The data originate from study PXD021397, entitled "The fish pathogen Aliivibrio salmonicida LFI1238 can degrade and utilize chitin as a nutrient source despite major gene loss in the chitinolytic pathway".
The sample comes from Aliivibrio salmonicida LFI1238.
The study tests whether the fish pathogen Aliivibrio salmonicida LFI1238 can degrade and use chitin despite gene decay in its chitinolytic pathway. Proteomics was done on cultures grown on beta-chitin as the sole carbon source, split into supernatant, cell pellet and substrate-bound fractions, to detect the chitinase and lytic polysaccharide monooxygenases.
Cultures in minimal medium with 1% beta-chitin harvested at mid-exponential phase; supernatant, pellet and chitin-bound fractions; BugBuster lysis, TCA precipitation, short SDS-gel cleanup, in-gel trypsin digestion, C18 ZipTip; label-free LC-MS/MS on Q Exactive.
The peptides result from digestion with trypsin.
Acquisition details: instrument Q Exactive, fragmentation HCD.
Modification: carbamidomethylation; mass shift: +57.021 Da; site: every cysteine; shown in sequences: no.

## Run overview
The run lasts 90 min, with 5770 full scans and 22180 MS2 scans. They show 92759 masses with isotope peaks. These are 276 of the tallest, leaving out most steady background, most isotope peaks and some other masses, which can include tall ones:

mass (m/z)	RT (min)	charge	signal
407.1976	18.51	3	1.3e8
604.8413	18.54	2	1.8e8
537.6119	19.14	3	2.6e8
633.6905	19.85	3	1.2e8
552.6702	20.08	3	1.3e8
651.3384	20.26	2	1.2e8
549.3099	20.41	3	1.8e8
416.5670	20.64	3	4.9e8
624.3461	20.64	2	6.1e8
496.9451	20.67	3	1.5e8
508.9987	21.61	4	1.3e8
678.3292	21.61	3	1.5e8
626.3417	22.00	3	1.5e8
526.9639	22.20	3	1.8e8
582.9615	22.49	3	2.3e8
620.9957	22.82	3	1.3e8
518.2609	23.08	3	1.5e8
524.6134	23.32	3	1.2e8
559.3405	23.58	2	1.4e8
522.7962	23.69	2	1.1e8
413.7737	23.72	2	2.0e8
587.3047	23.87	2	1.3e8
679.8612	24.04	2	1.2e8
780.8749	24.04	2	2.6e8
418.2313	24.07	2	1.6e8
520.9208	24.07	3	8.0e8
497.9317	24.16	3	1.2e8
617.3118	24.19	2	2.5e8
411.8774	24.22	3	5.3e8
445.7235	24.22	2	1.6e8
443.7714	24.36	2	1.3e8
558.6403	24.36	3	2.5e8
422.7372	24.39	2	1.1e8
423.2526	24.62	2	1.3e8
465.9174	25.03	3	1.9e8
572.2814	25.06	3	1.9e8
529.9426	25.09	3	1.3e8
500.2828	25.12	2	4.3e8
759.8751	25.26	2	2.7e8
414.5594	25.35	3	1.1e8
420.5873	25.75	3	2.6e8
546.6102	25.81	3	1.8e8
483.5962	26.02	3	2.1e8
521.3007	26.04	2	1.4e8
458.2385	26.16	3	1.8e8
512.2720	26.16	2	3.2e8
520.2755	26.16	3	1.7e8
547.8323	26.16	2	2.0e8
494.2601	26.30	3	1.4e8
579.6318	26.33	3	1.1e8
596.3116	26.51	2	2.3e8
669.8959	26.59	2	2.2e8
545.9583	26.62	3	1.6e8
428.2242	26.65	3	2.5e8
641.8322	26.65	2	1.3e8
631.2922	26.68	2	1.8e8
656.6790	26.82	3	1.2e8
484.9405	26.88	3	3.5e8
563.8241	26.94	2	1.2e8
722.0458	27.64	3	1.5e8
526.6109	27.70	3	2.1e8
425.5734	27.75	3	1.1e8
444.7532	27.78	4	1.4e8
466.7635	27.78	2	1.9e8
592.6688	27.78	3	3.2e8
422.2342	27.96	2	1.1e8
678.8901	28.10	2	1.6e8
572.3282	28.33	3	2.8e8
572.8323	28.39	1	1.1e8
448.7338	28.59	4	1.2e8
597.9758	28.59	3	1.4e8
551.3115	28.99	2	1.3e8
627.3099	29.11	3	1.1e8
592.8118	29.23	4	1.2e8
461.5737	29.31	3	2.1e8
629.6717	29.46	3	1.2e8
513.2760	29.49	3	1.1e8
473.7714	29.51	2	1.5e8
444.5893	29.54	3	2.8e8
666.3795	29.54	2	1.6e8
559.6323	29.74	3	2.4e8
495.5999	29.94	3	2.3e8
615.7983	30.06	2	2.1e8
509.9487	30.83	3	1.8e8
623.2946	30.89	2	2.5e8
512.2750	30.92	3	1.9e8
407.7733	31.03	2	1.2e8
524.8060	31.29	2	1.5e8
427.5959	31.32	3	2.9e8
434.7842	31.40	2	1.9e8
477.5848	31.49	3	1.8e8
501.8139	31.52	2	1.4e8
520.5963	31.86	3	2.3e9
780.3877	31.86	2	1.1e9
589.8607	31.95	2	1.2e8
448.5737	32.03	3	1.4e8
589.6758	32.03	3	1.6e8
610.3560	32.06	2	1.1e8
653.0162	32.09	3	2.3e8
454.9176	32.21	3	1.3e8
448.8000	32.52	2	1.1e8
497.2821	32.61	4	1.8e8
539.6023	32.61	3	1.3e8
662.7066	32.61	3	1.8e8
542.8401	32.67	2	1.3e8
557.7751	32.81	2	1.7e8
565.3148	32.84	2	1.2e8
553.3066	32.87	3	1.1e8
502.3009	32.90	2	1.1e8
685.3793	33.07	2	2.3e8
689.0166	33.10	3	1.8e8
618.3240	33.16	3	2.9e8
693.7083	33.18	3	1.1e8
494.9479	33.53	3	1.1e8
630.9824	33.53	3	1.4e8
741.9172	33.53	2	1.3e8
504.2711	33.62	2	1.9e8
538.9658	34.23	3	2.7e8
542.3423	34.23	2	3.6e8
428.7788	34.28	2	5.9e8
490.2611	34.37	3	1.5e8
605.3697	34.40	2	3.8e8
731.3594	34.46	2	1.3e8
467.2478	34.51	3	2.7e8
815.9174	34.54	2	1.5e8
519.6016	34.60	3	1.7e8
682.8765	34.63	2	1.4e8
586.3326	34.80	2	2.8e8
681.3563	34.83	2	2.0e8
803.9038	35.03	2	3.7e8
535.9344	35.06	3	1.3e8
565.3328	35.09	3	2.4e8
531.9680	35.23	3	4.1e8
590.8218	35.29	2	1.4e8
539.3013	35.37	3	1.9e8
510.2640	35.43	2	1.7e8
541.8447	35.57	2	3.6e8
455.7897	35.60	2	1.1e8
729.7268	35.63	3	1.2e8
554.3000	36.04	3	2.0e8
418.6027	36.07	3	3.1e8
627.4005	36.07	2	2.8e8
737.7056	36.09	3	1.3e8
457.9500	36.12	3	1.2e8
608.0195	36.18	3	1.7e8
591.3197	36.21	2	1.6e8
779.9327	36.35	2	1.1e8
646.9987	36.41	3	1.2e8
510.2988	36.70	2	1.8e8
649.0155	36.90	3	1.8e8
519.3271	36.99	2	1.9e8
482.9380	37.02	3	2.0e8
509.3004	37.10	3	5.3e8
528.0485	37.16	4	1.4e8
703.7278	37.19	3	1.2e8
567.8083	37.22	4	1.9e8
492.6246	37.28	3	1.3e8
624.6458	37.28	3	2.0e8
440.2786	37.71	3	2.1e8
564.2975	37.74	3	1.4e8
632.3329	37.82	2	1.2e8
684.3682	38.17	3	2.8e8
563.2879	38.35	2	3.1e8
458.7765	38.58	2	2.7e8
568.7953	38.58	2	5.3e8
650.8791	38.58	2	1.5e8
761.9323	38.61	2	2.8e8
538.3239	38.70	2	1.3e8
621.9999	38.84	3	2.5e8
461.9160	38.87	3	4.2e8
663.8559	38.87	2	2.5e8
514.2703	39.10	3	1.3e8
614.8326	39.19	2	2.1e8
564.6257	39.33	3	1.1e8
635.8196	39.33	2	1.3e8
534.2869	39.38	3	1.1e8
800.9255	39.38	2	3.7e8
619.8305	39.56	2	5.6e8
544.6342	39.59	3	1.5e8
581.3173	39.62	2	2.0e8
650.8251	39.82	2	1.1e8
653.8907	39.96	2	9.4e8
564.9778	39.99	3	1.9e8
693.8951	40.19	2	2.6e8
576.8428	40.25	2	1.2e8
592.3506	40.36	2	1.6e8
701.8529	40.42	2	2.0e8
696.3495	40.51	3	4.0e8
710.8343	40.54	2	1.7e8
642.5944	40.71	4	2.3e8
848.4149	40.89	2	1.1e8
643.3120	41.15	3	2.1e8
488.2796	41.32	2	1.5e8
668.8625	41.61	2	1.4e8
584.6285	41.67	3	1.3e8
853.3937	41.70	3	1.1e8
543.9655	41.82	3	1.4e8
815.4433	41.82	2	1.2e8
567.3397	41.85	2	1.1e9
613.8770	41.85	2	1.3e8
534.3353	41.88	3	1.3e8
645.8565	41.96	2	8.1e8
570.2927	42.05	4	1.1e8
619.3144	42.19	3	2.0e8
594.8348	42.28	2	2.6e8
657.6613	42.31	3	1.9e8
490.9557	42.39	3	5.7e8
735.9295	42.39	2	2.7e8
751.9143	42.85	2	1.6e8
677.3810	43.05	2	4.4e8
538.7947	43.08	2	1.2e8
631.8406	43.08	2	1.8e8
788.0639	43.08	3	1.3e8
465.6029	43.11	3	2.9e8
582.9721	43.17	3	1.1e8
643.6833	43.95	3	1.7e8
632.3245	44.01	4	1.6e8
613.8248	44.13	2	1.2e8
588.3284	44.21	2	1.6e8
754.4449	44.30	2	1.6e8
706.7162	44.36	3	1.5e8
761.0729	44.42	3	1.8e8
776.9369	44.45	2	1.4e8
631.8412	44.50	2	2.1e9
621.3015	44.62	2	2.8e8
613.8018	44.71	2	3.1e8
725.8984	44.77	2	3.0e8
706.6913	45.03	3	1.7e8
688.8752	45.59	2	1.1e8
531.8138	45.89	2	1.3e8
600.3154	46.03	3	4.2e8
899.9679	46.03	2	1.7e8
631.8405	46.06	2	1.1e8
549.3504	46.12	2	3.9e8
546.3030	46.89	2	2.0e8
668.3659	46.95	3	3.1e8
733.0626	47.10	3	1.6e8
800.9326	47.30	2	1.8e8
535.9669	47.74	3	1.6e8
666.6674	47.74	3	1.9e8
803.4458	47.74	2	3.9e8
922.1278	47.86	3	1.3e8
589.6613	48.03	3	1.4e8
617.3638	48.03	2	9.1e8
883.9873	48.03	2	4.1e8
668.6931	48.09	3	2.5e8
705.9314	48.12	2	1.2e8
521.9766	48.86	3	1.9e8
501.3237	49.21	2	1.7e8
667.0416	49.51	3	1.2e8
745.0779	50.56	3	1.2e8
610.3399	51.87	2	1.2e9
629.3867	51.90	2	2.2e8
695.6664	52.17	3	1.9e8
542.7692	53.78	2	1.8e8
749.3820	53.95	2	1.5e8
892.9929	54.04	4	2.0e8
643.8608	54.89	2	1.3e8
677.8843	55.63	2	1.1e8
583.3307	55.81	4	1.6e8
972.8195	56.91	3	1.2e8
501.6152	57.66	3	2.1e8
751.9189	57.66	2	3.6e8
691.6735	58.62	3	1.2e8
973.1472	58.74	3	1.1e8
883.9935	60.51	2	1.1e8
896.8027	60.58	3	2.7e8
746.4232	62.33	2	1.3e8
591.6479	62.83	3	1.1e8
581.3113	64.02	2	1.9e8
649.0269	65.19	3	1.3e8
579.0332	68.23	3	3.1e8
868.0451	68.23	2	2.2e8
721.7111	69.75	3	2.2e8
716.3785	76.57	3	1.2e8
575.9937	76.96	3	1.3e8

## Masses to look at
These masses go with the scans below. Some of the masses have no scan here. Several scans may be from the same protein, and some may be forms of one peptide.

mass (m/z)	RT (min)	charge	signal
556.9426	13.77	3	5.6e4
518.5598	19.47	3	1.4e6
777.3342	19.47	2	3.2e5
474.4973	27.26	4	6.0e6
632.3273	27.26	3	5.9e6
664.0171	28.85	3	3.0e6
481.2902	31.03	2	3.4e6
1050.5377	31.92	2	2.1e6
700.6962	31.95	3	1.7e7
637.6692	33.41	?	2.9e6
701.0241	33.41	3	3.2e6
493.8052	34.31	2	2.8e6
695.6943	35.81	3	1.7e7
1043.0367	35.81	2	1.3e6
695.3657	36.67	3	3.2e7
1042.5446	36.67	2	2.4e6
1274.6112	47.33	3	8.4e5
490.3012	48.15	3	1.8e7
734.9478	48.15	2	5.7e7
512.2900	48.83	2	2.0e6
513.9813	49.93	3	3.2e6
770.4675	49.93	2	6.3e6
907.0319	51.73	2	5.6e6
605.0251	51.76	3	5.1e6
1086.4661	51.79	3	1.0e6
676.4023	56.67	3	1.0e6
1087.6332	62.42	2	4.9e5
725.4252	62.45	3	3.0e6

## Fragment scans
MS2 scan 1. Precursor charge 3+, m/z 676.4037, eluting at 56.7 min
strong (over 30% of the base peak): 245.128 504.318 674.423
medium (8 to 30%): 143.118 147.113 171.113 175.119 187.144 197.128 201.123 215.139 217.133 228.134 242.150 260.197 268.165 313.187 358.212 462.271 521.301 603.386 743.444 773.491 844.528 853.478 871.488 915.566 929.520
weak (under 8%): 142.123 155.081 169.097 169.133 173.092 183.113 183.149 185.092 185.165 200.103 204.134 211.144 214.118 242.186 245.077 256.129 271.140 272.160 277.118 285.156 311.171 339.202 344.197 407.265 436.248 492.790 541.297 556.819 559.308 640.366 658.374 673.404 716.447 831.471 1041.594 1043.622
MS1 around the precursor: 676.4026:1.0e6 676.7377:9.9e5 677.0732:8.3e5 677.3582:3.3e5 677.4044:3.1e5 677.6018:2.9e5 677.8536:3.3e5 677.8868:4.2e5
Matches:
#1 LTATTAVVGGLGAAAVAVPFIK (prob. 99%)
Protein: Ubiquinol-cytochrome c reductase iron-sulfur subunit (VSAL_I2662, B6ELJ3)
Fragment ions:
mz,ion
143.12,internal-AV-CO
147.11,y(1)
155.08,internal-TA-H2O
171.11,internal-AV
173.09,internal-TA
187.14,a(2)
197.13,b(2)-H2O
200.10,internal-GAA
204.13,y(3)²⁺
214.12,internal-VGG
215.14,b(2)
217.13,internal-PF-CO
228.13,internal-GGL
242.15,internal-LGA
242.19,y(2)-H2O
245.13,internal-PF
260.20,y(2)
268.17,b(3)-H2O
271.14,internal-GAAA
272.16,internal-TAV
285.16,internal-GGLG
313.19,internal-VVGG
344.20,internal-VPF
358.21,internal-PFI
407.27,y(3)
504.32,y(4)
541.30,b(6)-H2O
559.31,b(6)
603.39,y(5)
640.37,b(7)-H2O
658.37,b(7)
674.42,y(6)
773.49,y(7)
844.53,y(8)
853.48,b(10)-H2O
871.49,b(10)
915.57,y(9)
1041.59,b(12)
1043.62,y(11)

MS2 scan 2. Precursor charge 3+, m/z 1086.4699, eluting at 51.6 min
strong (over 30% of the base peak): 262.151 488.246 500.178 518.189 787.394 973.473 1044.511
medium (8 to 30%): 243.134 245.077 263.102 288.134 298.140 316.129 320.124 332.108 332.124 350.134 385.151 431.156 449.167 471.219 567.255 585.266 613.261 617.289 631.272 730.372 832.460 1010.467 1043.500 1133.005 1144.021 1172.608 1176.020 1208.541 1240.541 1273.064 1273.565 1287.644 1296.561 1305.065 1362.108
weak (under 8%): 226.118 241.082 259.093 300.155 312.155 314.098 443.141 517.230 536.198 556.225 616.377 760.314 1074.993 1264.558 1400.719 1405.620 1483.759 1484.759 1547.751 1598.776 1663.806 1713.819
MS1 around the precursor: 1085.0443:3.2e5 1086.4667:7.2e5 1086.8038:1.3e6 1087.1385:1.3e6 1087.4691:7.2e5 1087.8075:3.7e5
Matches:
#1 EGFDSLEESDELEDDM[Oxidation]LDKAWGLEPESR (prob. 99%)
Protein: 2Fe-2S ferredoxin (fdx, B6EGY0)
Fragment ions:
mz,ion
241.08,internal-EE-H2O
243.13,internal-LE
245.08,internal-DE
259.09,internal-EE
262.15,y(2)
263.10,internal-FD
300.16,internal-GLE
314.10,internal-ESD-H2O
316.13,b(3)-H2O
320.12,internal-GFD
332.11,internal-ESD
332.12,internal-FDS-H2O
350.13,internal-FDS
431.16,b(4)-H2O
449.17,b(4)
471.22,y(4)-NH3
488.25,y(4)
518.19,b(5)-H2O
536.20,b(5)
617.29,y(5)
631.27,b(6)-H2O
730.37,y(6)
760.31,b(7)-H2O
787.39,y(7)
973.47,y(8)
1010.47,y(17)²⁺
1044.51,y(9)
1074.99,y(18)²⁺
1144.02,y(20)-CH4SO²⁺
1172.61,y(10)
1176.02,y(20)²⁺
1208.54,y(21)-CH4SO²⁺
1240.54,y(21)²⁺
1273.06,y(22)-CH4SO²⁺
1273.57,y(22)-CH4SO²⁺ iso1
1287.64,y(11)
1296.56,y(22)-NH3²⁺
1305.07,y(22)²⁺
1400.72,y(12)
1483.76,y(13)-CH4SO
1484.76,y(13)-CH4SO iso1
1547.75,y(13)
1598.78,y(14)-CH4SO
1713.82,y(15)-CH4SO

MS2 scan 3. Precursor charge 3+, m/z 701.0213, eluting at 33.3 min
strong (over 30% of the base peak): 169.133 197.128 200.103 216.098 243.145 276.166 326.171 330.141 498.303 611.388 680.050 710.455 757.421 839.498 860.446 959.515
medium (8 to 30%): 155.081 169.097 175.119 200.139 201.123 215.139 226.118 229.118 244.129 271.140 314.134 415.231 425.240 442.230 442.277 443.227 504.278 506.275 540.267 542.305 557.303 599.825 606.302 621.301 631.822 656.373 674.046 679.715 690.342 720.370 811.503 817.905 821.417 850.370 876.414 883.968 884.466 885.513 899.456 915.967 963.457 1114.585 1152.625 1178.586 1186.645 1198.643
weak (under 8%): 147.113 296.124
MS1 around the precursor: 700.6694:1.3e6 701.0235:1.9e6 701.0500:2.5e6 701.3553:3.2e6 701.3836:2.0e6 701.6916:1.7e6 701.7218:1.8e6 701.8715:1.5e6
Matches:
#1 AAGAPVEVDISKLEN[Deamidated]GQM[Oxidation]VR (prob. 85%)
Protein: Ubiquinol-cytochrome c reductase iron-sulfur subunit (VSAL_I2662, B6ELJ3)
Fragment ions:
mz,ion
175.12,y(1)
200.10,b(3)
243.15,a(4)
271.14,b(4)
542.31,y(5)-CH4SO
606.30,y(5)
817.91,y(14)²⁺
850.37,y(7)
883.97,y(16)-CH4SO²⁺
884.47,y(16)-CH4SO²⁺ iso1
899.46,y(8)-CH4SO
915.97,y(16)²⁺
963.46,y(8)
1114.59,y(10)-CH4SO
1178.59,y(10)

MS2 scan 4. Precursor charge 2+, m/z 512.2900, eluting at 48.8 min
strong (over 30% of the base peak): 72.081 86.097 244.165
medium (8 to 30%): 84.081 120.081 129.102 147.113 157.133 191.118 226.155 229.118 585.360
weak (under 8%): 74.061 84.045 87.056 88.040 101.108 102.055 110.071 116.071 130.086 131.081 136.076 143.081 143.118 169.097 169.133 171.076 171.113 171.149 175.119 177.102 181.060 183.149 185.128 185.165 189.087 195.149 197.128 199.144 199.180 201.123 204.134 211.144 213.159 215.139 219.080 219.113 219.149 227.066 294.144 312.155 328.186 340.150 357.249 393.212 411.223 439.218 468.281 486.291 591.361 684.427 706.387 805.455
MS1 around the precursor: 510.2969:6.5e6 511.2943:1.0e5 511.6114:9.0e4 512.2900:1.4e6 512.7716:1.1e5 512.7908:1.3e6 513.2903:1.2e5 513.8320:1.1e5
Matches:
#1 [Gln->pyro-Glu]-QDLVVEIPK (prob. 99%)
Protein: 2Fe-2S ferredoxin (fdx, B6EGY0)
Fragment ions:
mz,ion
72.08,imm(V)
84.05,a(1)
84.08,imm(K-NH3)
86.10,imm(L/I)
88.04,imm(D)
101.11,imm(K)
102.06,imm(E)
129.10,y(1)-H2O
130.09,y(1)-NH3
147.11,y(1)
171.15,internal-VV-CO
183.15,internal-IP-CO
185.17,internal-LV-CO
199.14,internal-VV
201.12,internal-DL-CO
211.14,internal-IP
213.16,internal-LV
226.16,y(2)-H2O
227.07,b(2)
229.12,internal-DL
244.17,y(2)
312.16,a(3)
328.19,internal-DLV
340.15,b(3)
357.25,y(3)
411.22,a(4)
439.22,b(4)
468.28,y(4)-H2O
486.29,y(4)
585.36,y(5)
684.43,y(6)

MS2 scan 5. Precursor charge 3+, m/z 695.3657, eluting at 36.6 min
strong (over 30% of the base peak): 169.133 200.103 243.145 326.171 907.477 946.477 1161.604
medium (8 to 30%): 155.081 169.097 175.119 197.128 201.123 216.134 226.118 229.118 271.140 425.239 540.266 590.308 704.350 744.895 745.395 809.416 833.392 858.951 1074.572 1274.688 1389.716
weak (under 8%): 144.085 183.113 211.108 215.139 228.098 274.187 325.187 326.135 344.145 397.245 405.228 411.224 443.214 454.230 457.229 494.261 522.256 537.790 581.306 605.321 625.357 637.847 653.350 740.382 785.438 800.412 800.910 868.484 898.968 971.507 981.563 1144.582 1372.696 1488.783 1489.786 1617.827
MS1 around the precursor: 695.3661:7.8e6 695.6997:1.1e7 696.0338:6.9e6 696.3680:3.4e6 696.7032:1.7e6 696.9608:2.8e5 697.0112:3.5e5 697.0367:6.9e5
Against scan 3, the neutral mass is about 16.97 Da lighter. The peaks in common include scan 3's b(3), b(4) and y(1). Moved by the same mass, divided by the ion's charge: scan 3's y(7) to 833.39, y(8) to 946.48, y(10) to 1161.60, y(14)²⁺ to 809.42, y(16)²⁺ to 907.48.
Matches:
#1 AAGAPVEVDISKLENGQMVR (prob. 99%)
Protein: Ubiquinol-cytochrome c reductase iron-sulfur subunit (VSAL_I2662, B6ELJ3)
Fragment ions:
mz,ion
169.10,internal-AP
169.13,internal-PV-CO
175.12,y(1)
183.11,internal-IS-H2O
197.13,internal-PV
200.10,b(3)
201.12,internal-IS
211.11,internal-VE-H2O
216.13,internal-SK
226.12,internal-GAP
229.12,internal-VE
243.15,a(4)
271.14,b(4)
274.19,y(2)
325.19,internal-GAPV
326.14,internal-EVD-H2O
326.17,internal-PVE
344.15,internal-EVD
405.23,y(3)
425.24,internal-PVEV
443.21,internal-VEVD
457.23,internal-EVDI
537.79,y(9)²⁺
540.27,internal-PVEVD
581.31,y(10)²⁺
590.31,y(5)
637.85,y(11)²⁺
653.35,internal-PVEVDI
704.35,y(6)
744.90,y(13)²⁺
745.40,y(13)²⁺ iso1
800.41,y(14)-H2O²⁺
800.91,y(14)-NH3²⁺
809.42,y(14)²⁺
833.39,y(7)
858.95,y(15)²⁺
898.97,y(16)-NH3²⁺
907.48,y(16)²⁺
946.48,y(8)
971.51,y(18)²⁺
1074.57,y(9)
1144.58,y(10)-NH3
1161.60,y(10)
1274.69,y(11)
1372.70,y(12)-NH3
1389.72,y(12)
1488.78,y(13)
1489.79,y(13) iso1
1617.83,y(14)

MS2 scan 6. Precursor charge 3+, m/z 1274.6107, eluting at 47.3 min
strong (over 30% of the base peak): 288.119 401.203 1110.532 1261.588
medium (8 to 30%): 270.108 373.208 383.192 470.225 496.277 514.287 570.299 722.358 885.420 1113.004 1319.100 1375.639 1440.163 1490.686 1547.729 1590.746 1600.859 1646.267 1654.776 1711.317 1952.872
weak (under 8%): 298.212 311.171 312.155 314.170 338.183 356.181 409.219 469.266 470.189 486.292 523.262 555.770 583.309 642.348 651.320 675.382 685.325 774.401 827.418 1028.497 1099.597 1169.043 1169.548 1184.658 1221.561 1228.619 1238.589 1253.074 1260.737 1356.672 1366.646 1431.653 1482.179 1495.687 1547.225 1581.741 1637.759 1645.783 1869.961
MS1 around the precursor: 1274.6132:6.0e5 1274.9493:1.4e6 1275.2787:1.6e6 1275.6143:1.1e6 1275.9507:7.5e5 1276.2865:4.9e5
Matches:
#1 SEALLQSLTEIDGQLRDPSSGEEQQPQYAQNAYR (prob. 99%)
Protein: Ubiquinol-cytochrome c reductase iron-sulfur subunit (VSAL_I2662, B6ELJ3)
Fragment ions:
mz,ion
270.11,b(3)-H2O
288.12,b(3)
298.21,internal-ALL
314.17,internal-EAL
338.18,y(2)
373.21,a(4)
383.19,b(4)-H2O
401.20,b(4)
409.22,y(3)
486.29,a(5)
496.28,b(5)-H2O
514.29,b(5)
523.26,y(4)
555.77,y(9)²⁺
642.35,b(6)
651.32,y(5)
722.36,y(6)
885.42,y(7)
1110.53,y(9)
1169.04,y(20)²⁺
1169.55,y(20)²⁺ iso1
1221.56,y(10)-NH3
1238.59,y(10)
1253.07,y(22)-NH3²⁺
1261.59,y(22)²⁺
1319.10,y(23)²⁺
1366.65,y(11)
1375.64,y(24)²⁺
1431.65,y(25)-NH3²⁺
1440.16,y(25)²⁺
1482.18,y(26)-NH3²⁺
1490.69,y(26)²⁺
1495.69,y(12)
1547.23,y(27)²⁺
1547.73,y(27)²⁺ iso1
1581.74,y(28)-H2O²⁺
1590.75,y(28)²⁺
1645.78,y(29)-H2O²⁺
1646.27,y(29)-NH3²⁺
1654.78,y(29)²⁺
1711.32,y(30)²⁺
1869.96,b(17)
1952.87,y(17)

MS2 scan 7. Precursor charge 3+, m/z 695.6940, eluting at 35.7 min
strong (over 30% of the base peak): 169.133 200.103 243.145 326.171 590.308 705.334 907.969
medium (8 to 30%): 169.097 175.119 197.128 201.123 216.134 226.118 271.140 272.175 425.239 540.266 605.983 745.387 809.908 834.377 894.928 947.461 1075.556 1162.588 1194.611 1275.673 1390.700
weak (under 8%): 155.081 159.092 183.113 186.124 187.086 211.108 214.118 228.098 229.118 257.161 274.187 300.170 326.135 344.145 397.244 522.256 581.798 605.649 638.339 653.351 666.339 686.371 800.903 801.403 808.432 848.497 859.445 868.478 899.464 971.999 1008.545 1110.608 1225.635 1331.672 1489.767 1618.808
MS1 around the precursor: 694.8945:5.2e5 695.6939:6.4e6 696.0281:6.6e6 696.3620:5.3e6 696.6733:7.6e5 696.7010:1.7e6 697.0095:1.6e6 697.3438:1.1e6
Relative to scan 5, the neutral mass is about 0.98 Da heavier. Shared peaks include scan 5's b(3), b(4), y(1), y(2) and y(5). Shifted by that mass: scan 5's y(6) to 705.33, y(7) to 834.38, y(8) to 947.46, y(9) to 1075.56, y(10) to 1162.59.
Matches:
#1 AAGAPVEVDISKLEN[Deamidated]GQMVR (prob. 99%)
Protein: Ubiquinol-cytochrome c reductase iron-sulfur subunit (VSAL_I2662, B6ELJ3)
Fragment ions:
mz,ion
169.10,internal-AP
169.13,internal-PV-CO
175.12,y(1)
183.11,internal-IS-H2O
197.13,internal-PV
200.10,b(3)
201.12,internal-IS
211.11,internal-VE-H2O
216.13,internal-SK
226.12,internal-GAP
229.12,internal-VE
243.15,a(4)
257.16,y(2)-NH3
271.14,b(4)
274.19,y(2)
326.14,internal-EVD-H2O
326.17,internal-PVE
344.15,internal-EVD
425.24,internal-PVEV
540.27,internal-PVEVD
581.80,y(10)²⁺
590.31,y(5)
638.34,y(11)²⁺
653.35,internal-PVEVDI
705.33,y(6)
745.39,y(13)²⁺
800.90,y(14)-H2O²⁺
801.40,y(14)-NH3²⁺
809.91,y(14)²⁺
834.38,y(7)
859.45,y(15)²⁺
899.46,y(16)-NH3²⁺
907.97,y(16)²⁺
947.46,y(8)
972.00,y(18)²⁺
1075.56,y(9)
1162.59,y(10)
1275.67,y(11)
1390.70,y(12)
1489.77,y(13)
1618.81,y(14)

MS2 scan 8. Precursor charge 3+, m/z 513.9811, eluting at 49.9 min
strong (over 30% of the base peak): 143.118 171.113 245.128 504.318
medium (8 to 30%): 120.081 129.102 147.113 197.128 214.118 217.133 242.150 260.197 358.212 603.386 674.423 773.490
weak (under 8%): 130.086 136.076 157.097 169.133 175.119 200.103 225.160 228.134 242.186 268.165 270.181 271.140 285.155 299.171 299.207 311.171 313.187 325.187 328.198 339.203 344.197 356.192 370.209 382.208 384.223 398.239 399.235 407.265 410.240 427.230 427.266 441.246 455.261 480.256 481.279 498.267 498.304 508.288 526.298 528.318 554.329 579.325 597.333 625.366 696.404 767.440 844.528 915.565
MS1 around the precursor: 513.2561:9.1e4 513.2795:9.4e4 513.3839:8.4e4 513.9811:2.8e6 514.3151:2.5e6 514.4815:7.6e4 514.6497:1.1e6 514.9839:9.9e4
Compared with scan 1, the neutral mass is about 487.27 Da lighter. Shared peaks include that scan's y(2), y(3), y(4), y(5), y(6), y(7), y(8) and y(9). Moved by the same mass: that scan's b(7) to 171.11 (b(2) here), b(10) to 384.22 (b(5) here), b(12) to 554.33 (b(7) here).
Matches:
#1 AVVGGLGAAAVAVPFIK (prob. 99%)
Protein: Ubiquinol-cytochrome c reductase iron-sulfur subunit (VSAL_I2662, B6ELJ3)
Fragment ions:
mz,ion
120.08,imm(F)
129.10,y(1)-H2O
130.09,y(1)-NH3
143.12,a(2)
147.11,y(1)
157.10,internal-VG
169.13,internal-VP-CO
171.11,b(2)
197.13,internal-VP
200.10,internal-GAA
214.12,internal-VGG
217.13,internal-PF-CO
228.13,internal-GGL
242.15,internal-LGA
242.19,a(3)
245.13,internal-PF
260.20,y(2)
268.17,internal-AVP
270.18,b(3)
271.14,internal-GAAA
285.16,internal-GGLG
299.17,internal-GLGA
313.19,internal-VVGG
344.20,internal-VPF
358.21,internal-PFI
384.22,b(5)
407.27,y(3)
504.32,y(4)
554.33,b(7)
603.39,y(5)
625.37,b(8)
674.42,y(6)
696.40,b(9)
767.44,b(10)
773.49,y(7)
844.53,y(8)
915.57,y(9)

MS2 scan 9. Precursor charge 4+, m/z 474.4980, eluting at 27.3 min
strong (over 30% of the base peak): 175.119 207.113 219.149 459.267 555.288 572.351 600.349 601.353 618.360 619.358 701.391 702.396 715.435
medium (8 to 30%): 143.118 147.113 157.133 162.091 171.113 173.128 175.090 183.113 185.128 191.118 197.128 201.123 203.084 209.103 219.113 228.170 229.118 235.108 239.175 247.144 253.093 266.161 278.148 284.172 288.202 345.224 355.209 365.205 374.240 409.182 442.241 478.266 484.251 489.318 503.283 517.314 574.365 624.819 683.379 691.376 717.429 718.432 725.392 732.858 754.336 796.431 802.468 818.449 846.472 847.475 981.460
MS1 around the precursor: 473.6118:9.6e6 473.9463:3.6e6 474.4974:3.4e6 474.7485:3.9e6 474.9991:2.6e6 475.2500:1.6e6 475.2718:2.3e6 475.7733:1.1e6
Matches:
#1 VFAITDHDTVAGLAEAHK (prob. 99%)
Protein: Polymerase/histidinol phosphatase N-terminal domain-containing protein (VSAL_I1155, B6EJA8)
Fragment ions:
mz,ion
147.11,y(1)
162.09,y(4)³⁺
219.15,a(2)
247.14,b(2)
266.16,y(2)-H2O
278.15,y(5)²⁺
284.17,y(2)
355.21,y(3)
409.18,internal-AEAH
484.25,y(4)
555.29,y(5)
624.82,y(12)²⁺
725.39,y(7)
732.86,y(14)²⁺
796.43,y(8)

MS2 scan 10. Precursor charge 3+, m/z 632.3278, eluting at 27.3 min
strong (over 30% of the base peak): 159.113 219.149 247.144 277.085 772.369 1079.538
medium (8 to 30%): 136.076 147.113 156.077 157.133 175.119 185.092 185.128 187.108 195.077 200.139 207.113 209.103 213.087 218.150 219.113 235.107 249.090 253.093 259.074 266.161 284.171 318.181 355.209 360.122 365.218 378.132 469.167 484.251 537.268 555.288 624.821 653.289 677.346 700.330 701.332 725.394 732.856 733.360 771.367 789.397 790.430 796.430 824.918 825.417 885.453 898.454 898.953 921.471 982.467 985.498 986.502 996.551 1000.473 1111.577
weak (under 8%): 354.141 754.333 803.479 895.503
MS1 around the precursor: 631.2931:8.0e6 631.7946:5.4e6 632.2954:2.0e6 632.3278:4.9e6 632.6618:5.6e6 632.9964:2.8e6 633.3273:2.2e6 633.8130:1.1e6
Same neutral mass as scan 9, in a different charge state and at about the same time. The peaks in common include that scan's y(2), y(3), y(4), y(5), y(7), y(8), y(12)²⁺ and y(14)²⁺.
Matches:
#1 VFAITDHDTVAGLAEAHK (prob. 99%)
Protein: Polymerase/histidinol phosphatase N-terminal domain-containing protein (VSAL_I1155, B6EJA8)
Fragment ions:
mz,ion
147.11,y(1)
157.13,internal-AI-CO
185.13,internal-AI
209.10,internal-AH
219.11,internal-FA
219.15,a(2)
247.14,b(2)
253.09,internal-DH
266.16,y(2)-H2O
284.17,y(2)
318.18,b(3)
354.14,internal-TDH
355.21,y(3)
469.17,internal-TDHD
484.25,y(4)
555.29,y(5)
624.82,y(12)²⁺
725.39,y(7)
732.86,y(14)²⁺
733.36,y(14)²⁺ iso1
789.40,y(15)²⁺
796.43,y(8)
824.92,y(16)²⁺
825.42,y(16)²⁺ iso1
895.50,y(9)
898.45,y(17)²⁺
898.95,y(17)²⁺ iso1
982.47,b(9)-H2O
996.55,y(10)
1000.47,b(9)
1111.58,y(11)
Likely interfering peptide: M[Oxidation]ETIAYGDFAK [z=2] - y(2) 218.15, b(2) 277.09, y(3) 365.22, b(3) 378.13, y(5) 537.27, y(6) 700.33, y(7) 771.37, y(9) 985.50

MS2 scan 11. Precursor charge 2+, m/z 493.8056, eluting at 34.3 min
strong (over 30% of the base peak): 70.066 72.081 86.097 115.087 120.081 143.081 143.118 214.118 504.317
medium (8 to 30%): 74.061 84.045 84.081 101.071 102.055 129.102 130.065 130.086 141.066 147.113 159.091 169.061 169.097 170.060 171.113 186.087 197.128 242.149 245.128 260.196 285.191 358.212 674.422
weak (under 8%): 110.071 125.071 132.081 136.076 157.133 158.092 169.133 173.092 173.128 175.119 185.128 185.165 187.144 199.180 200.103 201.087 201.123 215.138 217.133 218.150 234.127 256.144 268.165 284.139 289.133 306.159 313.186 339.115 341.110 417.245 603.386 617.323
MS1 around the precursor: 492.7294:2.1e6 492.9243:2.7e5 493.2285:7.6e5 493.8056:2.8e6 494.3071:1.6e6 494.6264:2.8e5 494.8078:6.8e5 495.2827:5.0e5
Compared with scan 8, the neutral mass is about 553.32 Da lighter. The peaks in common include that scan's y(1), y(2), y(4), y(5) and y(6). Moved by the same mass: scan 8's b(9) to 143.08 (b(2) here), b(10) to 214.12 (b(3) here).
Matches:
#1 AAAVAVPFIK (prob. 99%)
Protein: Ubiquinol-cytochrome c reductase iron-sulfur subunit (VSAL_I2662, B6ELJ3)
Fragment ions:
mz,ion
70.07,imm(P)
72.08,imm(V)
84.08,imm(K-NH3)
86.10,imm(L/I)
115.09,a(2)
120.08,imm(F)
125.07,b(2)-H2O
129.10,y(1)-H2O
130.09,y(1)-NH3
143.08,b(2)
143.12,internal-AV-CO
147.11,y(1)
169.13,internal-VP-CO
171.11,internal-AV
197.13,internal-VP
214.12,b(3)
217.13,internal-PF-CO
242.15,internal-AAV
245.13,internal-PF
260.20,y(2)
268.17,internal-AVP
285.19,a(4)
313.19,b(4)
358.21,internal-PFI
504.32,y(4)
603.39,y(5)
674.42,y(6)

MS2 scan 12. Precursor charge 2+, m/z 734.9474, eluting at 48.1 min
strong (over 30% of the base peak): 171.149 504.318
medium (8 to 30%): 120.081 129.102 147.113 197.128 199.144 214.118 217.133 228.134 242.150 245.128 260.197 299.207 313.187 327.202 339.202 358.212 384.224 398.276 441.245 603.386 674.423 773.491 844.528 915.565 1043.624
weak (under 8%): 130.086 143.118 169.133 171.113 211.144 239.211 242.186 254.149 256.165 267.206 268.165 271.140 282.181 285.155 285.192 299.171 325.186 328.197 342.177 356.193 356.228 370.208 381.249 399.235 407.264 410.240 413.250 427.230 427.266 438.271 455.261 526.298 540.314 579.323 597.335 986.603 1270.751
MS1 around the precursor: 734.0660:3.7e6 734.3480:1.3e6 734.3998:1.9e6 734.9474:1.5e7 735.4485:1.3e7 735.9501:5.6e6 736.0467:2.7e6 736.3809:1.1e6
Compared with scan 8, this peptide measures about 71.04 Da lighter. The peaks in common include that scan's y(2), y(3), y(4), y(5), y(6), y(7), y(8) and y(9). Moved by the same mass: scan 8's b(3) to 199.14 (b(2) here), b(5) to 313.19 (b(4) here).
Matches:
#1 VVGGLGAAAVAVPFIK (prob. 99%)
Protein: Ubiquinol-cytochrome c reductase iron-sulfur subunit (VSAL_I2662, B6ELJ3)
Fragment ions:
mz,ion
120.08,imm(F)
129.10,y(1)-H2O
130.09,y(1)-NH3
143.12,internal-GL-CO
147.11,y(1)
169.13,internal-VP-CO
171.11,internal-GL
171.15,a(2)
197.13,internal-VP
199.14,b(2)
214.12,internal-VGG
217.13,internal-PF-CO
228.13,internal-GGL
242.15,internal-LGA
242.19,y(2)-H2O
245.13,internal-PF
256.17,b(3)
260.20,y(2)
268.17,internal-AVP
271.14,internal-GAAA
285.16,internal-GGLG
285.19,a(4)
299.17,internal-GLGA
313.19,b(4)
327.20,internal-VGGL
358.21,internal-PFI
407.26,y(3)
504.32,y(4)
603.39,y(5)
674.42,y(6)
773.49,y(7)
844.53,y(8)
915.57,y(9)
986.60,y(10)
1043.62,y(11)
1270.75,y(14)

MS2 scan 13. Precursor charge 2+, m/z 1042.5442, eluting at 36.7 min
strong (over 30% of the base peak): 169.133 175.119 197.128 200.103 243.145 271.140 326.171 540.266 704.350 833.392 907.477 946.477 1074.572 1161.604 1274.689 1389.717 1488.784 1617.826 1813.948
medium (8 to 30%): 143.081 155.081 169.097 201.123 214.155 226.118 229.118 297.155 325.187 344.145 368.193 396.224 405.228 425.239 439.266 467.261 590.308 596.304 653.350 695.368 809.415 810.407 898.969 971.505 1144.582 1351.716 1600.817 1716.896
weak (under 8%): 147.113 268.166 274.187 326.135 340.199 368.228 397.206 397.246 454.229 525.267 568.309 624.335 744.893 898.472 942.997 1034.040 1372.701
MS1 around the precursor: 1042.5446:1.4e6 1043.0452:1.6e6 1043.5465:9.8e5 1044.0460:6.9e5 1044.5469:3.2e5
The same neutral mass as scan 5, in a different charge state and at about the same time. Shared peaks include that scan's y(11), y(12), y(13), y(13)²⁺, y(14), y(14)²⁺, y(16)²⁺ and y(18)²⁺.
Matches:
#1 AAGAPVEVDISKLENGQMVR (prob. 99%)
Protein: Ubiquinol-cytochrome c reductase iron-sulfur subunit (VSAL_I2662, B6ELJ3)
Fragment ions:
mz,ion
143.08,b(2)
169.10,internal-AP
169.13,internal-PV-CO
175.12,y(1)
197.13,internal-PV
200.10,b(3)
201.12,internal-IS
226.12,internal-GAP
229.12,internal-VE
243.15,a(4)
268.17,internal-APV
271.14,b(4)
274.19,y(2)
297.16,internal-AGAP
325.19,internal-GAPV
326.14,internal-EVD-H2O
326.17,internal-PVE
340.20,a(5)
344.15,internal-EVD
368.19,b(5)
397.21,internal-APVE
405.23,y(3)
425.24,internal-PVEV
439.27,a(6)
467.26,b(6)
540.27,internal-PVEVD
568.31,a(7)
590.31,y(5)
596.30,b(7)
653.35,internal-PVEVDI
695.37,b(8)
704.35,y(6)
744.89,y(13)²⁺
809.42,y(14)²⁺
833.39,y(7)
898.47,y(16)-H2O²⁺
898.97,y(16)-NH3²⁺
907.48,y(16)²⁺
943.00,y(17)²⁺
946.48,y(8)
971.51,y(18)²⁺
1074.57,y(9)
1144.58,y(10)-NH3
1161.60,y(10)
1274.69,y(11)
1389.72,y(12)
1488.78,y(13)
1617.83,y(14)
1716.90,y(15)
1813.95,y(16)

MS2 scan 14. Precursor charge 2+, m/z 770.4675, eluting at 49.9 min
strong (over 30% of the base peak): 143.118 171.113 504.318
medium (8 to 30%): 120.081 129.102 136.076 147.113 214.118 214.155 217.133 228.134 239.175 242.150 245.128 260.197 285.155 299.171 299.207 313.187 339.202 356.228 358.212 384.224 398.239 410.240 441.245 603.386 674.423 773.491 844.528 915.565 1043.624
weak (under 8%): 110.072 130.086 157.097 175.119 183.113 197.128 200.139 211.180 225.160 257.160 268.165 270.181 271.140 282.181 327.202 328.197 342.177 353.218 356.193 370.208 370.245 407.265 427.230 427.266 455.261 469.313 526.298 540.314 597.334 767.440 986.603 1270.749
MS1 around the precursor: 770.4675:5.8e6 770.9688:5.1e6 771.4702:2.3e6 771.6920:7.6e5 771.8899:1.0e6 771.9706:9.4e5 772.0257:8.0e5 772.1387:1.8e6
Same neutral mass as scan 8, in a different charge state and at about the same time. Recurring here: scan 8's y(2), y(3), y(4), y(5), y(6), y(7), y(8) and y(9).
Matches:
#1 AVVGGLGAAAVAVPFIK (prob. 99%)
Protein: Ubiquinol-cytochrome c reductase iron-sulfur subunit (VSAL_I2662, B6ELJ3)
Fragment ions:
mz,ion
120.08,imm(F)
129.10,y(1)-H2O
130.09,y(1)-NH3
143.12,a(2)
147.11,y(1)
157.10,internal-VG
171.11,b(2)
197.13,internal-VP
214.12,internal-VGG
217.13,internal-PF-CO
228.13,internal-GGL
242.15,internal-LGA
245.13,internal-PF
260.20,y(2)
268.17,internal-AVP
270.18,b(3)
271.14,internal-GAAA
285.16,internal-GGLG
299.17,internal-GLGA
299.21,a(4)
313.19,internal-VVGG
327.20,b(4)
356.23,a(5)
358.21,internal-PFI
384.22,b(5)
407.27,y(3)
504.32,y(4)
603.39,y(5)
674.42,y(6)
767.44,b(10)
773.49,y(7)
844.53,y(8)
915.57,y(9)
986.60,y(10)
1043.62,y(11)
1270.75,y(14)

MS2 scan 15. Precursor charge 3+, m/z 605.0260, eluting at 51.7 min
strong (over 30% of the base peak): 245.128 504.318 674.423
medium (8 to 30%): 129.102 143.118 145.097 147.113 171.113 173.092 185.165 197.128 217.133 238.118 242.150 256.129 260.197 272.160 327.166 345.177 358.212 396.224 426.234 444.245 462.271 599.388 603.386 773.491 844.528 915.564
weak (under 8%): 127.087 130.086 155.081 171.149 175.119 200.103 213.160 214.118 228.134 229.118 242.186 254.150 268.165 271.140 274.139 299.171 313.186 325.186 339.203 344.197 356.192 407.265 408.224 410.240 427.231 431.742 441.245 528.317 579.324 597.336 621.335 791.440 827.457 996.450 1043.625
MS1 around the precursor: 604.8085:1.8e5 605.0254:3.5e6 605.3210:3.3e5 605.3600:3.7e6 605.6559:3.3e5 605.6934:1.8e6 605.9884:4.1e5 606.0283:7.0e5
Against scan 1, this peptide measures about 214.13 Da lighter. The peaks in common include scan 1's y(3), y(4), y(5), y(6), y(7), y(8), y(9) and y(11). Shifted by that mass: that scan's b(6) to 345.18 (b(4) here), b(7) to 444.25 (b(5) here), b(12) to 827.46 (b(10) here).
Matches:
#1 ATTAVVGGLGAAAVAVPFIK (prob. 99%)
Protein: Ubiquinol-cytochrome c reductase iron-sulfur subunit (VSAL_I2662, B6ELJ3)
Fragment ions:
mz,ion
129.10,y(1)-H2O
130.09,y(1)-NH3
143.12,internal-AV-CO
145.10,a(2)
147.11,y(1)
155.08,b(2)-H2O
171.11,internal-AV
173.09,b(2)
197.13,internal-VP
200.10,internal-GAA
214.12,internal-VGG
217.13,internal-PF-CO
228.13,internal-GGL
242.15,internal-LGA
242.19,y(2)-H2O
245.13,internal-PF
254.15,internal-TAV-H2O
256.13,b(3)-H2O
260.20,y(2)
268.17,internal-AVP
271.14,internal-GAAA
272.16,internal-TAV
274.14,b(3)
299.17,internal-GLGA
313.19,internal-VVGG
327.17,b(4)-H2O
344.20,internal-VPF
345.18,b(4)
358.21,internal-PFI
407.27,y(3)
426.23,b(5)-H2O
444.25,b(5)
504.32,y(4)
603.39,y(5)
674.42,y(6)
773.49,y(7)
827.46,b(10)
844.53,y(8)
915.56,y(9)
1043.63,y(11)

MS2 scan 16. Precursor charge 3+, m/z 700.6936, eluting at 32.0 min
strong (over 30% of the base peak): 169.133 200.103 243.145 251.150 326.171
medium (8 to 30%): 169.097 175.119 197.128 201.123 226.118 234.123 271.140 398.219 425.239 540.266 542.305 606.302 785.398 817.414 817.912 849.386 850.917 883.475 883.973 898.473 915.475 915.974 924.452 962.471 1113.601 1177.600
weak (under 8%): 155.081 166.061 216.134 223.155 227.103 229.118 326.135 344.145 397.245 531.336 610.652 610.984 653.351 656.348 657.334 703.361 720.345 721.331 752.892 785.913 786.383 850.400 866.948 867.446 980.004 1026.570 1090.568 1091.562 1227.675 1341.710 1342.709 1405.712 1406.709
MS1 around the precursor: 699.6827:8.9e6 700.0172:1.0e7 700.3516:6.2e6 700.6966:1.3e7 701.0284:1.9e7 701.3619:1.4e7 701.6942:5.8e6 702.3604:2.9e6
Relative to scan 3, this peptide measures about 0.98 Da lighter. The peaks in common include scan 3's b(3), b(4), y(1) and y(5). Shifted by that mass, divided by the ion's charge: scan 3's y(7) to 849.39, y(8) to 962.47, y(10) to 1177.60, y(14)²⁺ to 817.41, y(16)²⁺ to 915.48.
Matches:
#1 AAGAPVEVDISKLENGQM[Oxidation]VR (prob. 90%)
Protein: Ubiquinol-cytochrome c reductase iron-sulfur subunit (VSAL_I2662, B6ELJ3)
Fragment ions:
mz,ion
175.12,y(1)
200.10,b(3)
226.12,internal-GAP
243.15,a(4)
271.14,b(4)
326.14,internal-EVD-H2O
326.17,internal-PVE
344.15,internal-EVD
425.24,internal-PVEV
540.27,internal-PVEVD
542.31,y(5)-CH4SO
606.30,y(5)
653.35,internal-PVEVDI
656.35,y(6)-CH4SO
703.36,y(12)²⁺
720.35,y(6)
752.89,y(13)²⁺
817.41,y(14)²⁺
817.91,y(14)²⁺ iso1
849.39,y(7)
866.95,y(15)²⁺
867.45,y(15)²⁺ iso1
883.48,y(16)-CH4SO²⁺
883.97,y(16)-CH4SO²⁺ iso1
898.47,y(8)-CH4SO
915.48,y(16)²⁺
915.97,y(16)²⁺ iso1
962.47,y(8)
1026.57,y(9)-CH4SO
1090.57,y(9)
1091.56,y(9) iso1
1113.60,y(10)-CH4SO
1177.60,y(10)
1341.71,y(12)-CH4SO
1342.71,y(12)-CH4SO iso1
1405.71,y(12)
1406.71,y(12) iso1

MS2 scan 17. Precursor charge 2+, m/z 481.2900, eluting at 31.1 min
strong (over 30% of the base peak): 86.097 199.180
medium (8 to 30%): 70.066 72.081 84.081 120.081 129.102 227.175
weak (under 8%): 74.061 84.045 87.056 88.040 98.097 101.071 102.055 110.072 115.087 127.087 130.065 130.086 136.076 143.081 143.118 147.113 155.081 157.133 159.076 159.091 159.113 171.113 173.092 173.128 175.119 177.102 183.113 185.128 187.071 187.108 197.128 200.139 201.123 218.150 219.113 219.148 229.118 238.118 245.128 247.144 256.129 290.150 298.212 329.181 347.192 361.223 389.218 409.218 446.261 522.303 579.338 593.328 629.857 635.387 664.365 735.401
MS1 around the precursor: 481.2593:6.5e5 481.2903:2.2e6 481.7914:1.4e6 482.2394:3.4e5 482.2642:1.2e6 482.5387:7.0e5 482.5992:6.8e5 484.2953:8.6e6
Matches:
#1 LLAAFVEAK (prob. 99%)
Protein: Polymerase/histidinol phosphatase N-terminal domain-containing protein (VSAL_I1155, B6EJA8)
Fragment ions:
mz,ion
72.08,imm(V)
84.05,imm(E-H2O)
84.08,imm(K-NH3)
86.10,imm(L/I)
102.06,imm(E)
115.09,internal-AA-CO
120.08,imm(F)
129.10,y(1)-H2O
130.09,y(1)-NH3
143.08,internal-AA
147.11,y(1)
157.13,internal-LA-CO
185.13,internal-LA
199.18,a(2)
200.14,y(2)-H2O
201.12,y(2)-NH3
218.15,y(2)
219.11,internal-AF
219.15,internal-FV-CO
227.18,b(2)
229.12,internal-VE
247.14,internal-FV
290.15,internal-AAF
298.21,b(3)
329.18,y(3)-H2O
347.19,y(3)
389.22,internal-AAFV
446.26,y(4)
593.33,y(5)
664.37,y(6)
735.40,y(7)

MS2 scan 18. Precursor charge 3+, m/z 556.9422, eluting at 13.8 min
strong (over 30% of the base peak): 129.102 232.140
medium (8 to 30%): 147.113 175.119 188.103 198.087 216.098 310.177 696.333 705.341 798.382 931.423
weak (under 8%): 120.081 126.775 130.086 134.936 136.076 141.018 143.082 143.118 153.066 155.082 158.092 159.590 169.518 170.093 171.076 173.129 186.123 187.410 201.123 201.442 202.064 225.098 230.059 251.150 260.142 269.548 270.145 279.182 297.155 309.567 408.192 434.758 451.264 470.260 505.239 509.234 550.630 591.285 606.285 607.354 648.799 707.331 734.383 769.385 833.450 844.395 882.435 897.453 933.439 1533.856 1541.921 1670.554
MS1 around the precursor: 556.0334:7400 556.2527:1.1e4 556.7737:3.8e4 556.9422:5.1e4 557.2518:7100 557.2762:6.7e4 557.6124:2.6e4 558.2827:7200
Matches:
#1 MKIDLHSHTTASDGR (prob. 99%)
Protein: Polymerase/histidinol phosphatase N-terminal domain-containing protein (VSAL_I1155, B6EJA8)
Fragment ions:
mz,ion
158.09,y(1)-NH3
175.12,y(1)
232.14,y(2)
260.14,b(2)
505.24,y(5)
591.29,y(11)²⁺
606.29,y(6)
648.80,y(12)²⁺
696.33,y(13)-H2O²⁺
705.34,y(13)²⁺
707.33,y(7)
769.39,y(14)²⁺
844.40,y(8)
931.42,y(9)

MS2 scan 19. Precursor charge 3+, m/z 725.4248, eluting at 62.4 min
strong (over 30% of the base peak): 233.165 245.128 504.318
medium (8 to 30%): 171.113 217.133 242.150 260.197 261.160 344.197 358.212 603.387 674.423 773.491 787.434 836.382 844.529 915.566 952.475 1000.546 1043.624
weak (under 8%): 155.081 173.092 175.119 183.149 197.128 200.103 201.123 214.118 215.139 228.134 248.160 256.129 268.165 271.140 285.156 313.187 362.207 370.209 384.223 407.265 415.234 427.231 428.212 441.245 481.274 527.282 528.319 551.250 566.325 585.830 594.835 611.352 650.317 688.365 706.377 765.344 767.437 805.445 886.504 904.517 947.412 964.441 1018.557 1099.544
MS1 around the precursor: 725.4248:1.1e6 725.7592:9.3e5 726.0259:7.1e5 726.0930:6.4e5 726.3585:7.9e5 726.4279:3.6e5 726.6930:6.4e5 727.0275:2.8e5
Compared with scan 1, the neutral mass is about 147.06 Da heavier. The peaks in common include scan 1's y(3), y(4), y(5), y(6), y(7), y(8), y(9) and y(11). Shifted by that mass: scan 1's b(2) to 362.21 (b(3) here), b(6) to 706.38 (b(7) here), b(7) to 805.45 (b(8) here), b(10) to 1018.56 (b(11) here).
Matches:
#1 FLTATTAVVGGLGAAAVAVPFIK (prob. 99%)
Protein: Ubiquinol-cytochrome c reductase iron-sulfur subunit (VSAL_I2662, B6ELJ3)
Fragment ions:
mz,ion
155.08,internal-TA-H2O
171.11,internal-AV
173.09,internal-TA
197.13,internal-VP
200.10,internal-GAA
214.12,internal-VGG
215.14,internal-LT
217.13,internal-PF-CO
228.13,internal-GGL
233.17,a(2)
242.15,internal-LGA
245.13,internal-PF
260.20,y(2)
261.16,b(2)
268.17,internal-AVP
271.14,internal-GAAA
285.16,internal-GGLG
313.19,internal-VVGG
344.20,b(3)-H2O
358.21,internal-PFI
362.21,b(3)
407.27,y(3)
415.23,b(4)-H2O
504.32,y(4)
603.39,y(5)
674.42,y(6)
688.37,b(7)-H2O
706.38,b(7)
773.49,y(7)
787.43,b(8)-H2O
805.45,b(8)
844.53,y(8)
886.50,b(9)-H2O
904.52,b(9)
915.57,y(9)
1000.55,b(11)-H2O
1018.56,b(11)
1043.62,y(11)
Likely interfering peptide: KVSDFFLDFLQADVGMDTK [z=3] - y(2) 248.16, y(5) 551.25, y(6) 650.32, y(7) 765.34, y(8) 836.38, b(8) 952.48, y(9) 964.44, b(9) 1099.54

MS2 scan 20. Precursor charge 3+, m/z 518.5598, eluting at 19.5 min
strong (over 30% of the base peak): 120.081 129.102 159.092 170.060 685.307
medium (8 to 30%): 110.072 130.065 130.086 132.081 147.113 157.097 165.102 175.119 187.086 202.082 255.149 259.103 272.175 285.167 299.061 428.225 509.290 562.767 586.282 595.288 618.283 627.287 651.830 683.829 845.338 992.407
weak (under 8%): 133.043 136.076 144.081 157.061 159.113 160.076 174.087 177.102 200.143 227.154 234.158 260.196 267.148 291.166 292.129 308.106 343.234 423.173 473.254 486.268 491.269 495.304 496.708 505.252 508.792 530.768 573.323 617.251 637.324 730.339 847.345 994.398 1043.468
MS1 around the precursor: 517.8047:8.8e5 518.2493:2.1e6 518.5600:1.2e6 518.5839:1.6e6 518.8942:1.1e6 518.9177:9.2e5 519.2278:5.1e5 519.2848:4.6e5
Matches:
#1 GVNSGFFCPCHGSK (prob. 99%)
Protein: Ubiquinol-cytochrome c reductase iron-sulfur subunit (VSAL_I2662, B6ELJ3)
Fragment ions:
mz,ion
110.07,imm(H)
120.08,imm(F)
129.10,a(2)
130.09,y(1)-NH3
133.04,imm(C(cam))
147.11,y(1)
157.10,b(2)
259.10,internal-NSG
291.17,y(3)
292.13,internal-SGF
423.17,y(7)²⁺
428.23,y(4)
496.71,y(8)²⁺
685.31,y(6)
845.34,y(7)
992.41,y(8)

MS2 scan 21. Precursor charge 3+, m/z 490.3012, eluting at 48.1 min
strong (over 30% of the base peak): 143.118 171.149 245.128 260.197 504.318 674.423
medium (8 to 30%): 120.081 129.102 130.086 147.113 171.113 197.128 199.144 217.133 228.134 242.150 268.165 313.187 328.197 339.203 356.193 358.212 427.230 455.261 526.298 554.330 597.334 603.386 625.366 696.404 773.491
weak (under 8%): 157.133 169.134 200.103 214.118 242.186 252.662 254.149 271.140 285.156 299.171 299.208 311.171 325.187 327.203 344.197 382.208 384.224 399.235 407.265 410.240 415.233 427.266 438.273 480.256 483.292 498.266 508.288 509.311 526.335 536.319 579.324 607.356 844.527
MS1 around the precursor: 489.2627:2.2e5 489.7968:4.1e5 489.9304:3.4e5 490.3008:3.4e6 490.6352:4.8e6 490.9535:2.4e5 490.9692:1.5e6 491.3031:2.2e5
The same neutral mass as scan 12, in a different charge state and at about the same time. The peaks in common include that scan's y(1), y(2), y(3), y(4), y(5), y(6), y(7) and y(8).
Matches:
#1 VVGGLGAAAVAVPFIK (prob. 99%)
Protein: Ubiquinol-cytochrome c reductase iron-sulfur subunit (VSAL_I2662, B6ELJ3)
Fragment ions:
mz,ion
120.08,imm(F)
129.10,y(1)-H2O
130.09,y(1)-NH3
143.12,internal-GL-CO
147.11,y(1)
169.13,internal-VP-CO
171.11,internal-GL
171.15,a(2)
197.13,internal-VP
199.14,b(2)
200.10,internal-GAA
214.12,internal-VGG
217.13,internal-PF-CO
228.13,internal-GGL
242.15,internal-LGA
242.19,y(2)-H2O
245.13,internal-PF
252.66,y(4)²⁺
260.20,y(2)
268.17,internal-AVP
271.14,internal-GAAA
285.16,internal-GGLG
299.17,internal-GLGA
313.19,b(4)
327.20,internal-VGGL
344.20,internal-VPF
358.21,internal-PFI
407.27,y(3)
415.23,internal-AVPF
483.29,b(6)
504.32,y(4)
526.34,a(7)
536.32,b(7)-H2O
554.33,b(7)
603.39,y(5)
607.36,b(8)-H2O
625.37,b(8)
674.42,y(6)
696.40,b(9)
773.49,y(7)
844.53,y(8)

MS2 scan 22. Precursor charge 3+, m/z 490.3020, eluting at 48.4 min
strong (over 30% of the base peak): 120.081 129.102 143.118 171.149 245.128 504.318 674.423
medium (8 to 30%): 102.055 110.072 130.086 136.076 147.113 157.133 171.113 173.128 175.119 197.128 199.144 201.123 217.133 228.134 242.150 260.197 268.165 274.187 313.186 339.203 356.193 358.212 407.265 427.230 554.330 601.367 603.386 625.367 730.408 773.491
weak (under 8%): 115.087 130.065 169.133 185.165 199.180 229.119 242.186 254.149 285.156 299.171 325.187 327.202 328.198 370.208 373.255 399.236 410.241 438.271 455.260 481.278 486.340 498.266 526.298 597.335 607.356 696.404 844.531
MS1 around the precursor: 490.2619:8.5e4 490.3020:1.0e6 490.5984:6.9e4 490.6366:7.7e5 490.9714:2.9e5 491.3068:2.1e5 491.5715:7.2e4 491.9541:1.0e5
The same precursor as scan 21 and at about the same time. The peaks in common include that scan's y(1), y(2), y(3), y(4), y(5), y(6), y(7) and y(8).
Matches:
#1 VVGGLGAAAVAVPFIK (prob. 99%)
Protein: Ubiquinol-cytochrome c reductase iron-sulfur subunit (VSAL_I2662, B6ELJ3)
Fragment ions:
mz,ion
120.08,imm(F)
129.10,y(1)-H2O
130.09,y(1)-NH3
143.12,internal-GL-CO
147.11,y(1)
169.13,internal-VP-CO
171.11,internal-GL
171.15,a(2)
197.13,internal-VP
199.14,b(2)
217.13,internal-PF-CO
228.13,internal-GGL
242.15,internal-LGA
242.19,y(2)-H2O
245.13,internal-PF
260.20,y(2)
268.17,internal-AVP
285.16,internal-GGLG
299.17,internal-GLGA
313.19,b(4)
327.20,internal-VGGL
358.21,internal-PFI
407.27,y(3)
504.32,y(4)
554.33,b(7)
603.39,y(5)
607.36,b(8)-H2O
625.37,b(8)
674.42,y(6)
696.40,b(9)
773.49,y(7)
844.53,y(8)

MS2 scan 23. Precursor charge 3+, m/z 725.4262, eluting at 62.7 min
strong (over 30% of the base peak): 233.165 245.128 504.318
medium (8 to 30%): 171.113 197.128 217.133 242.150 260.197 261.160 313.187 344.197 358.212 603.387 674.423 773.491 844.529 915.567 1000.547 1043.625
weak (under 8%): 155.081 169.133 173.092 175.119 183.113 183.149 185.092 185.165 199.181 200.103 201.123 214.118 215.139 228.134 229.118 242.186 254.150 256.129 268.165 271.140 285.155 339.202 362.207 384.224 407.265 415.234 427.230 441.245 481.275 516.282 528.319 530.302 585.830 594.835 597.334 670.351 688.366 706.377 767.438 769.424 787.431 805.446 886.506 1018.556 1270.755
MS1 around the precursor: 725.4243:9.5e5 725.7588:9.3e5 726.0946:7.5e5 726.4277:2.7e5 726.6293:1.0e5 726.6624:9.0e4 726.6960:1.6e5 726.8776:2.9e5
The same precursor as scan 19 and at about the same time. The peaks in common include that scan's y(3), y(4), y(5), y(6), y(7), y(8), y(9) and y(11).
Matches:
#1 FLTATTAVVGGLGAAAVAVPFIK (prob. 99%)
Protein: Ubiquinol-cytochrome c reductase iron-sulfur subunit (VSAL_I2662, B6ELJ3)
Fragment ions:
mz,ion
155.08,internal-TA-H2O
169.13,internal-VP-CO
171.11,internal-AV
173.09,internal-TA
197.13,internal-VP
200.10,internal-GAA
214.12,internal-VGG
215.14,internal-LT
217.13,internal-PF-CO
228.13,internal-GGL
233.17,a(2)
242.15,internal-LGA
242.19,y(2)-H2O
245.13,internal-PF
260.20,y(2)
261.16,b(2)
268.17,internal-AVP
271.14,internal-GAAA
285.16,internal-GGLG
313.19,internal-VVGG
344.20,b(3)-H2O
358.21,internal-PFI
362.21,b(3)
407.27,y(3)
415.23,b(4)-H2O
504.32,y(4)
516.28,b(5)-H2O
603.39,y(5)
674.42,y(6)
688.37,b(7)-H2O
706.38,b(7)
773.49,y(7)
787.43,b(8)-H2O
805.45,b(8)
844.53,y(8)
886.51,b(9)-H2O
915.57,y(9)
1000.55,b(11)-H2O
1018.56,b(11)
1043.63,y(11)
1270.76,y(14)

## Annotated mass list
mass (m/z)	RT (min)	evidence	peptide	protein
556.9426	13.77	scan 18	MKIDLHSHTTASDGR	Polymerase/histidinol phosphatase N-terminal domain-containing protein (B6EJA8)
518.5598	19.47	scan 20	GVNSGFFCPCHGSK	Ubiquinol-cytochrome c reductase iron-sulfur subunit (B6ELJ3)
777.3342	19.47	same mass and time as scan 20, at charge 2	GVNSGFFCPCHGSK	Ubiquinol-cytochrome c reductase iron-sulfur subunit (B6ELJ3)
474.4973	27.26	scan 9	VFAITDHDTVAGLAEAHK	Polymerase/histidinol phosphatase N-terminal domain-containing protein (B6EJA8)
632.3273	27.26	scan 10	VFAITDHDTVAGLAEAHK	Polymerase/histidinol phosphatase N-terminal domain-containing protein (B6EJA8)
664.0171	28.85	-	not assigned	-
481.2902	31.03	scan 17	LLAAFVEAK	Polymerase/histidinol phosphatase N-terminal domain-containing protein (B6EJA8)
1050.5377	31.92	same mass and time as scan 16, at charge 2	AAGAPVEVDISKLENGQM[Oxidation]VR	Ubiquinol-cytochrome c reductase iron-sulfur subunit (B6ELJ3)
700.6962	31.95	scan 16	AAGAPVEVDISKLENGQM[Oxidation]VR	Ubiquinol-cytochrome c reductase iron-sulfur subunit (B6ELJ3)
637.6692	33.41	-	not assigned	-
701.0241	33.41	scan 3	AAGAPVEVDISKLEN[Deamidated]GQM[Oxidation]VR	Ubiquinol-cytochrome c reductase iron-sulfur subunit (B6ELJ3)
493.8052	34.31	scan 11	AAAVAVPFIK	Ubiquinol-cytochrome c reductase iron-sulfur subunit (B6ELJ3)
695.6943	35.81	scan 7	AAGAPVEVDISKLEN[Deamidated]GQMVR	Ubiquinol-cytochrome c reductase iron-sulfur subunit (B6ELJ3)
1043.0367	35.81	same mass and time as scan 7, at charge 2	AAGAPVEVDISKLEN[Deamidated]GQMVR	Ubiquinol-cytochrome c reductase iron-sulfur subunit (B6ELJ3)
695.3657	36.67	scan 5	AAGAPVEVDISKLENGQMVR	Ubiquinol-cytochrome c reductase iron-sulfur subunit (B6ELJ3)
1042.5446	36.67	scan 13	AAGAPVEVDISKLENGQMVR	Ubiquinol-cytochrome c reductase iron-sulfur subunit (B6ELJ3)
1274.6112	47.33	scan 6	SEALLQSLTEIDGQLRDPSSGEEQQPQYAQNAYR	Ubiquinol-cytochrome c reductase iron-sulfur subunit (B6ELJ3)
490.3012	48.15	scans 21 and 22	VVGGLGAAAVAVPFIK	Ubiquinol-cytochrome c reductase iron-sulfur subunit (B6ELJ3)
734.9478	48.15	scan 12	VVGGLGAAAVAVPFIK	Ubiquinol-cytochrome c reductase iron-sulfur subunit (B6ELJ3)
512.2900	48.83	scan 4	[Gln->pyro-Glu]-QDLVVEIPK	fdx
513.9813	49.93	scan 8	AVVGGLGAAAVAVPFIK	Ubiquinol-cytochrome c reductase iron-sulfur subunit (B6ELJ3)
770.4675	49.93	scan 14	AVVGGLGAAAVAVPFIK	Ubiquinol-cytochrome c reductase iron-sulfur subunit (B6ELJ3)
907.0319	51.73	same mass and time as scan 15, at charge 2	ATTAVVGGLGAAAVAVPFIK	Ubiquinol-cytochrome c reductase iron-sulfur subunit (B6ELJ3)
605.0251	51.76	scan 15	ATTAVVGGLGAAAVAVPFIK	Ubiquinol-cytochrome c reductase iron-sulfur subunit (B6ELJ3)
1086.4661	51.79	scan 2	EGFDSLEESDELEDDM[Oxidation]LDKAWGLEPESR	fdx
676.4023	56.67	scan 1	LTATTAVVGGLGAAAVAVPFIK	Ubiquinol-cytochrome c reductase iron-sulfur subunit (B6ELJ3)
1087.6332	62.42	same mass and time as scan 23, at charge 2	FLTATTAVVGGLGAAAVAVPFIK	Ubiquinol-cytochrome c reductase iron-sulfur subunit (B6ELJ3)
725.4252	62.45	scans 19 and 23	FLTATTAVVGGLGAAAVAVPFIK	Ubiquinol-cytochrome c reductase iron-sulfur subunit (B6ELJ3)

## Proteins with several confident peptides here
- Scans 1, 3, 5, 6, 7, 8, 11, 12, 13, 14, 15, 16, 19, 20, 21, 22 and 23: 9 peptides of Ubiquinol-cytochrome c reductase iron-sulfur subunit (VSAL_I2662, B6ELJ3). These scans cover residues 18-40, 50-69, 83-116 and 149-162 of its 202 residues.
- Scans 2 and 4: 2 peptides of 2Fe-2S ferredoxin (fdx, B6EGY0). These scans cover residues 57-84 and 94-102 of its 112 residues.
- Scans 9, 10, 17 and 18: 3 peptides of Polymerase/histidinol phosphatase N-terminal domain-containing protein (VSAL_I1155, B6EJA8). These scans cover residues 1-15, 32-49 and 205-213 of its 281 residues.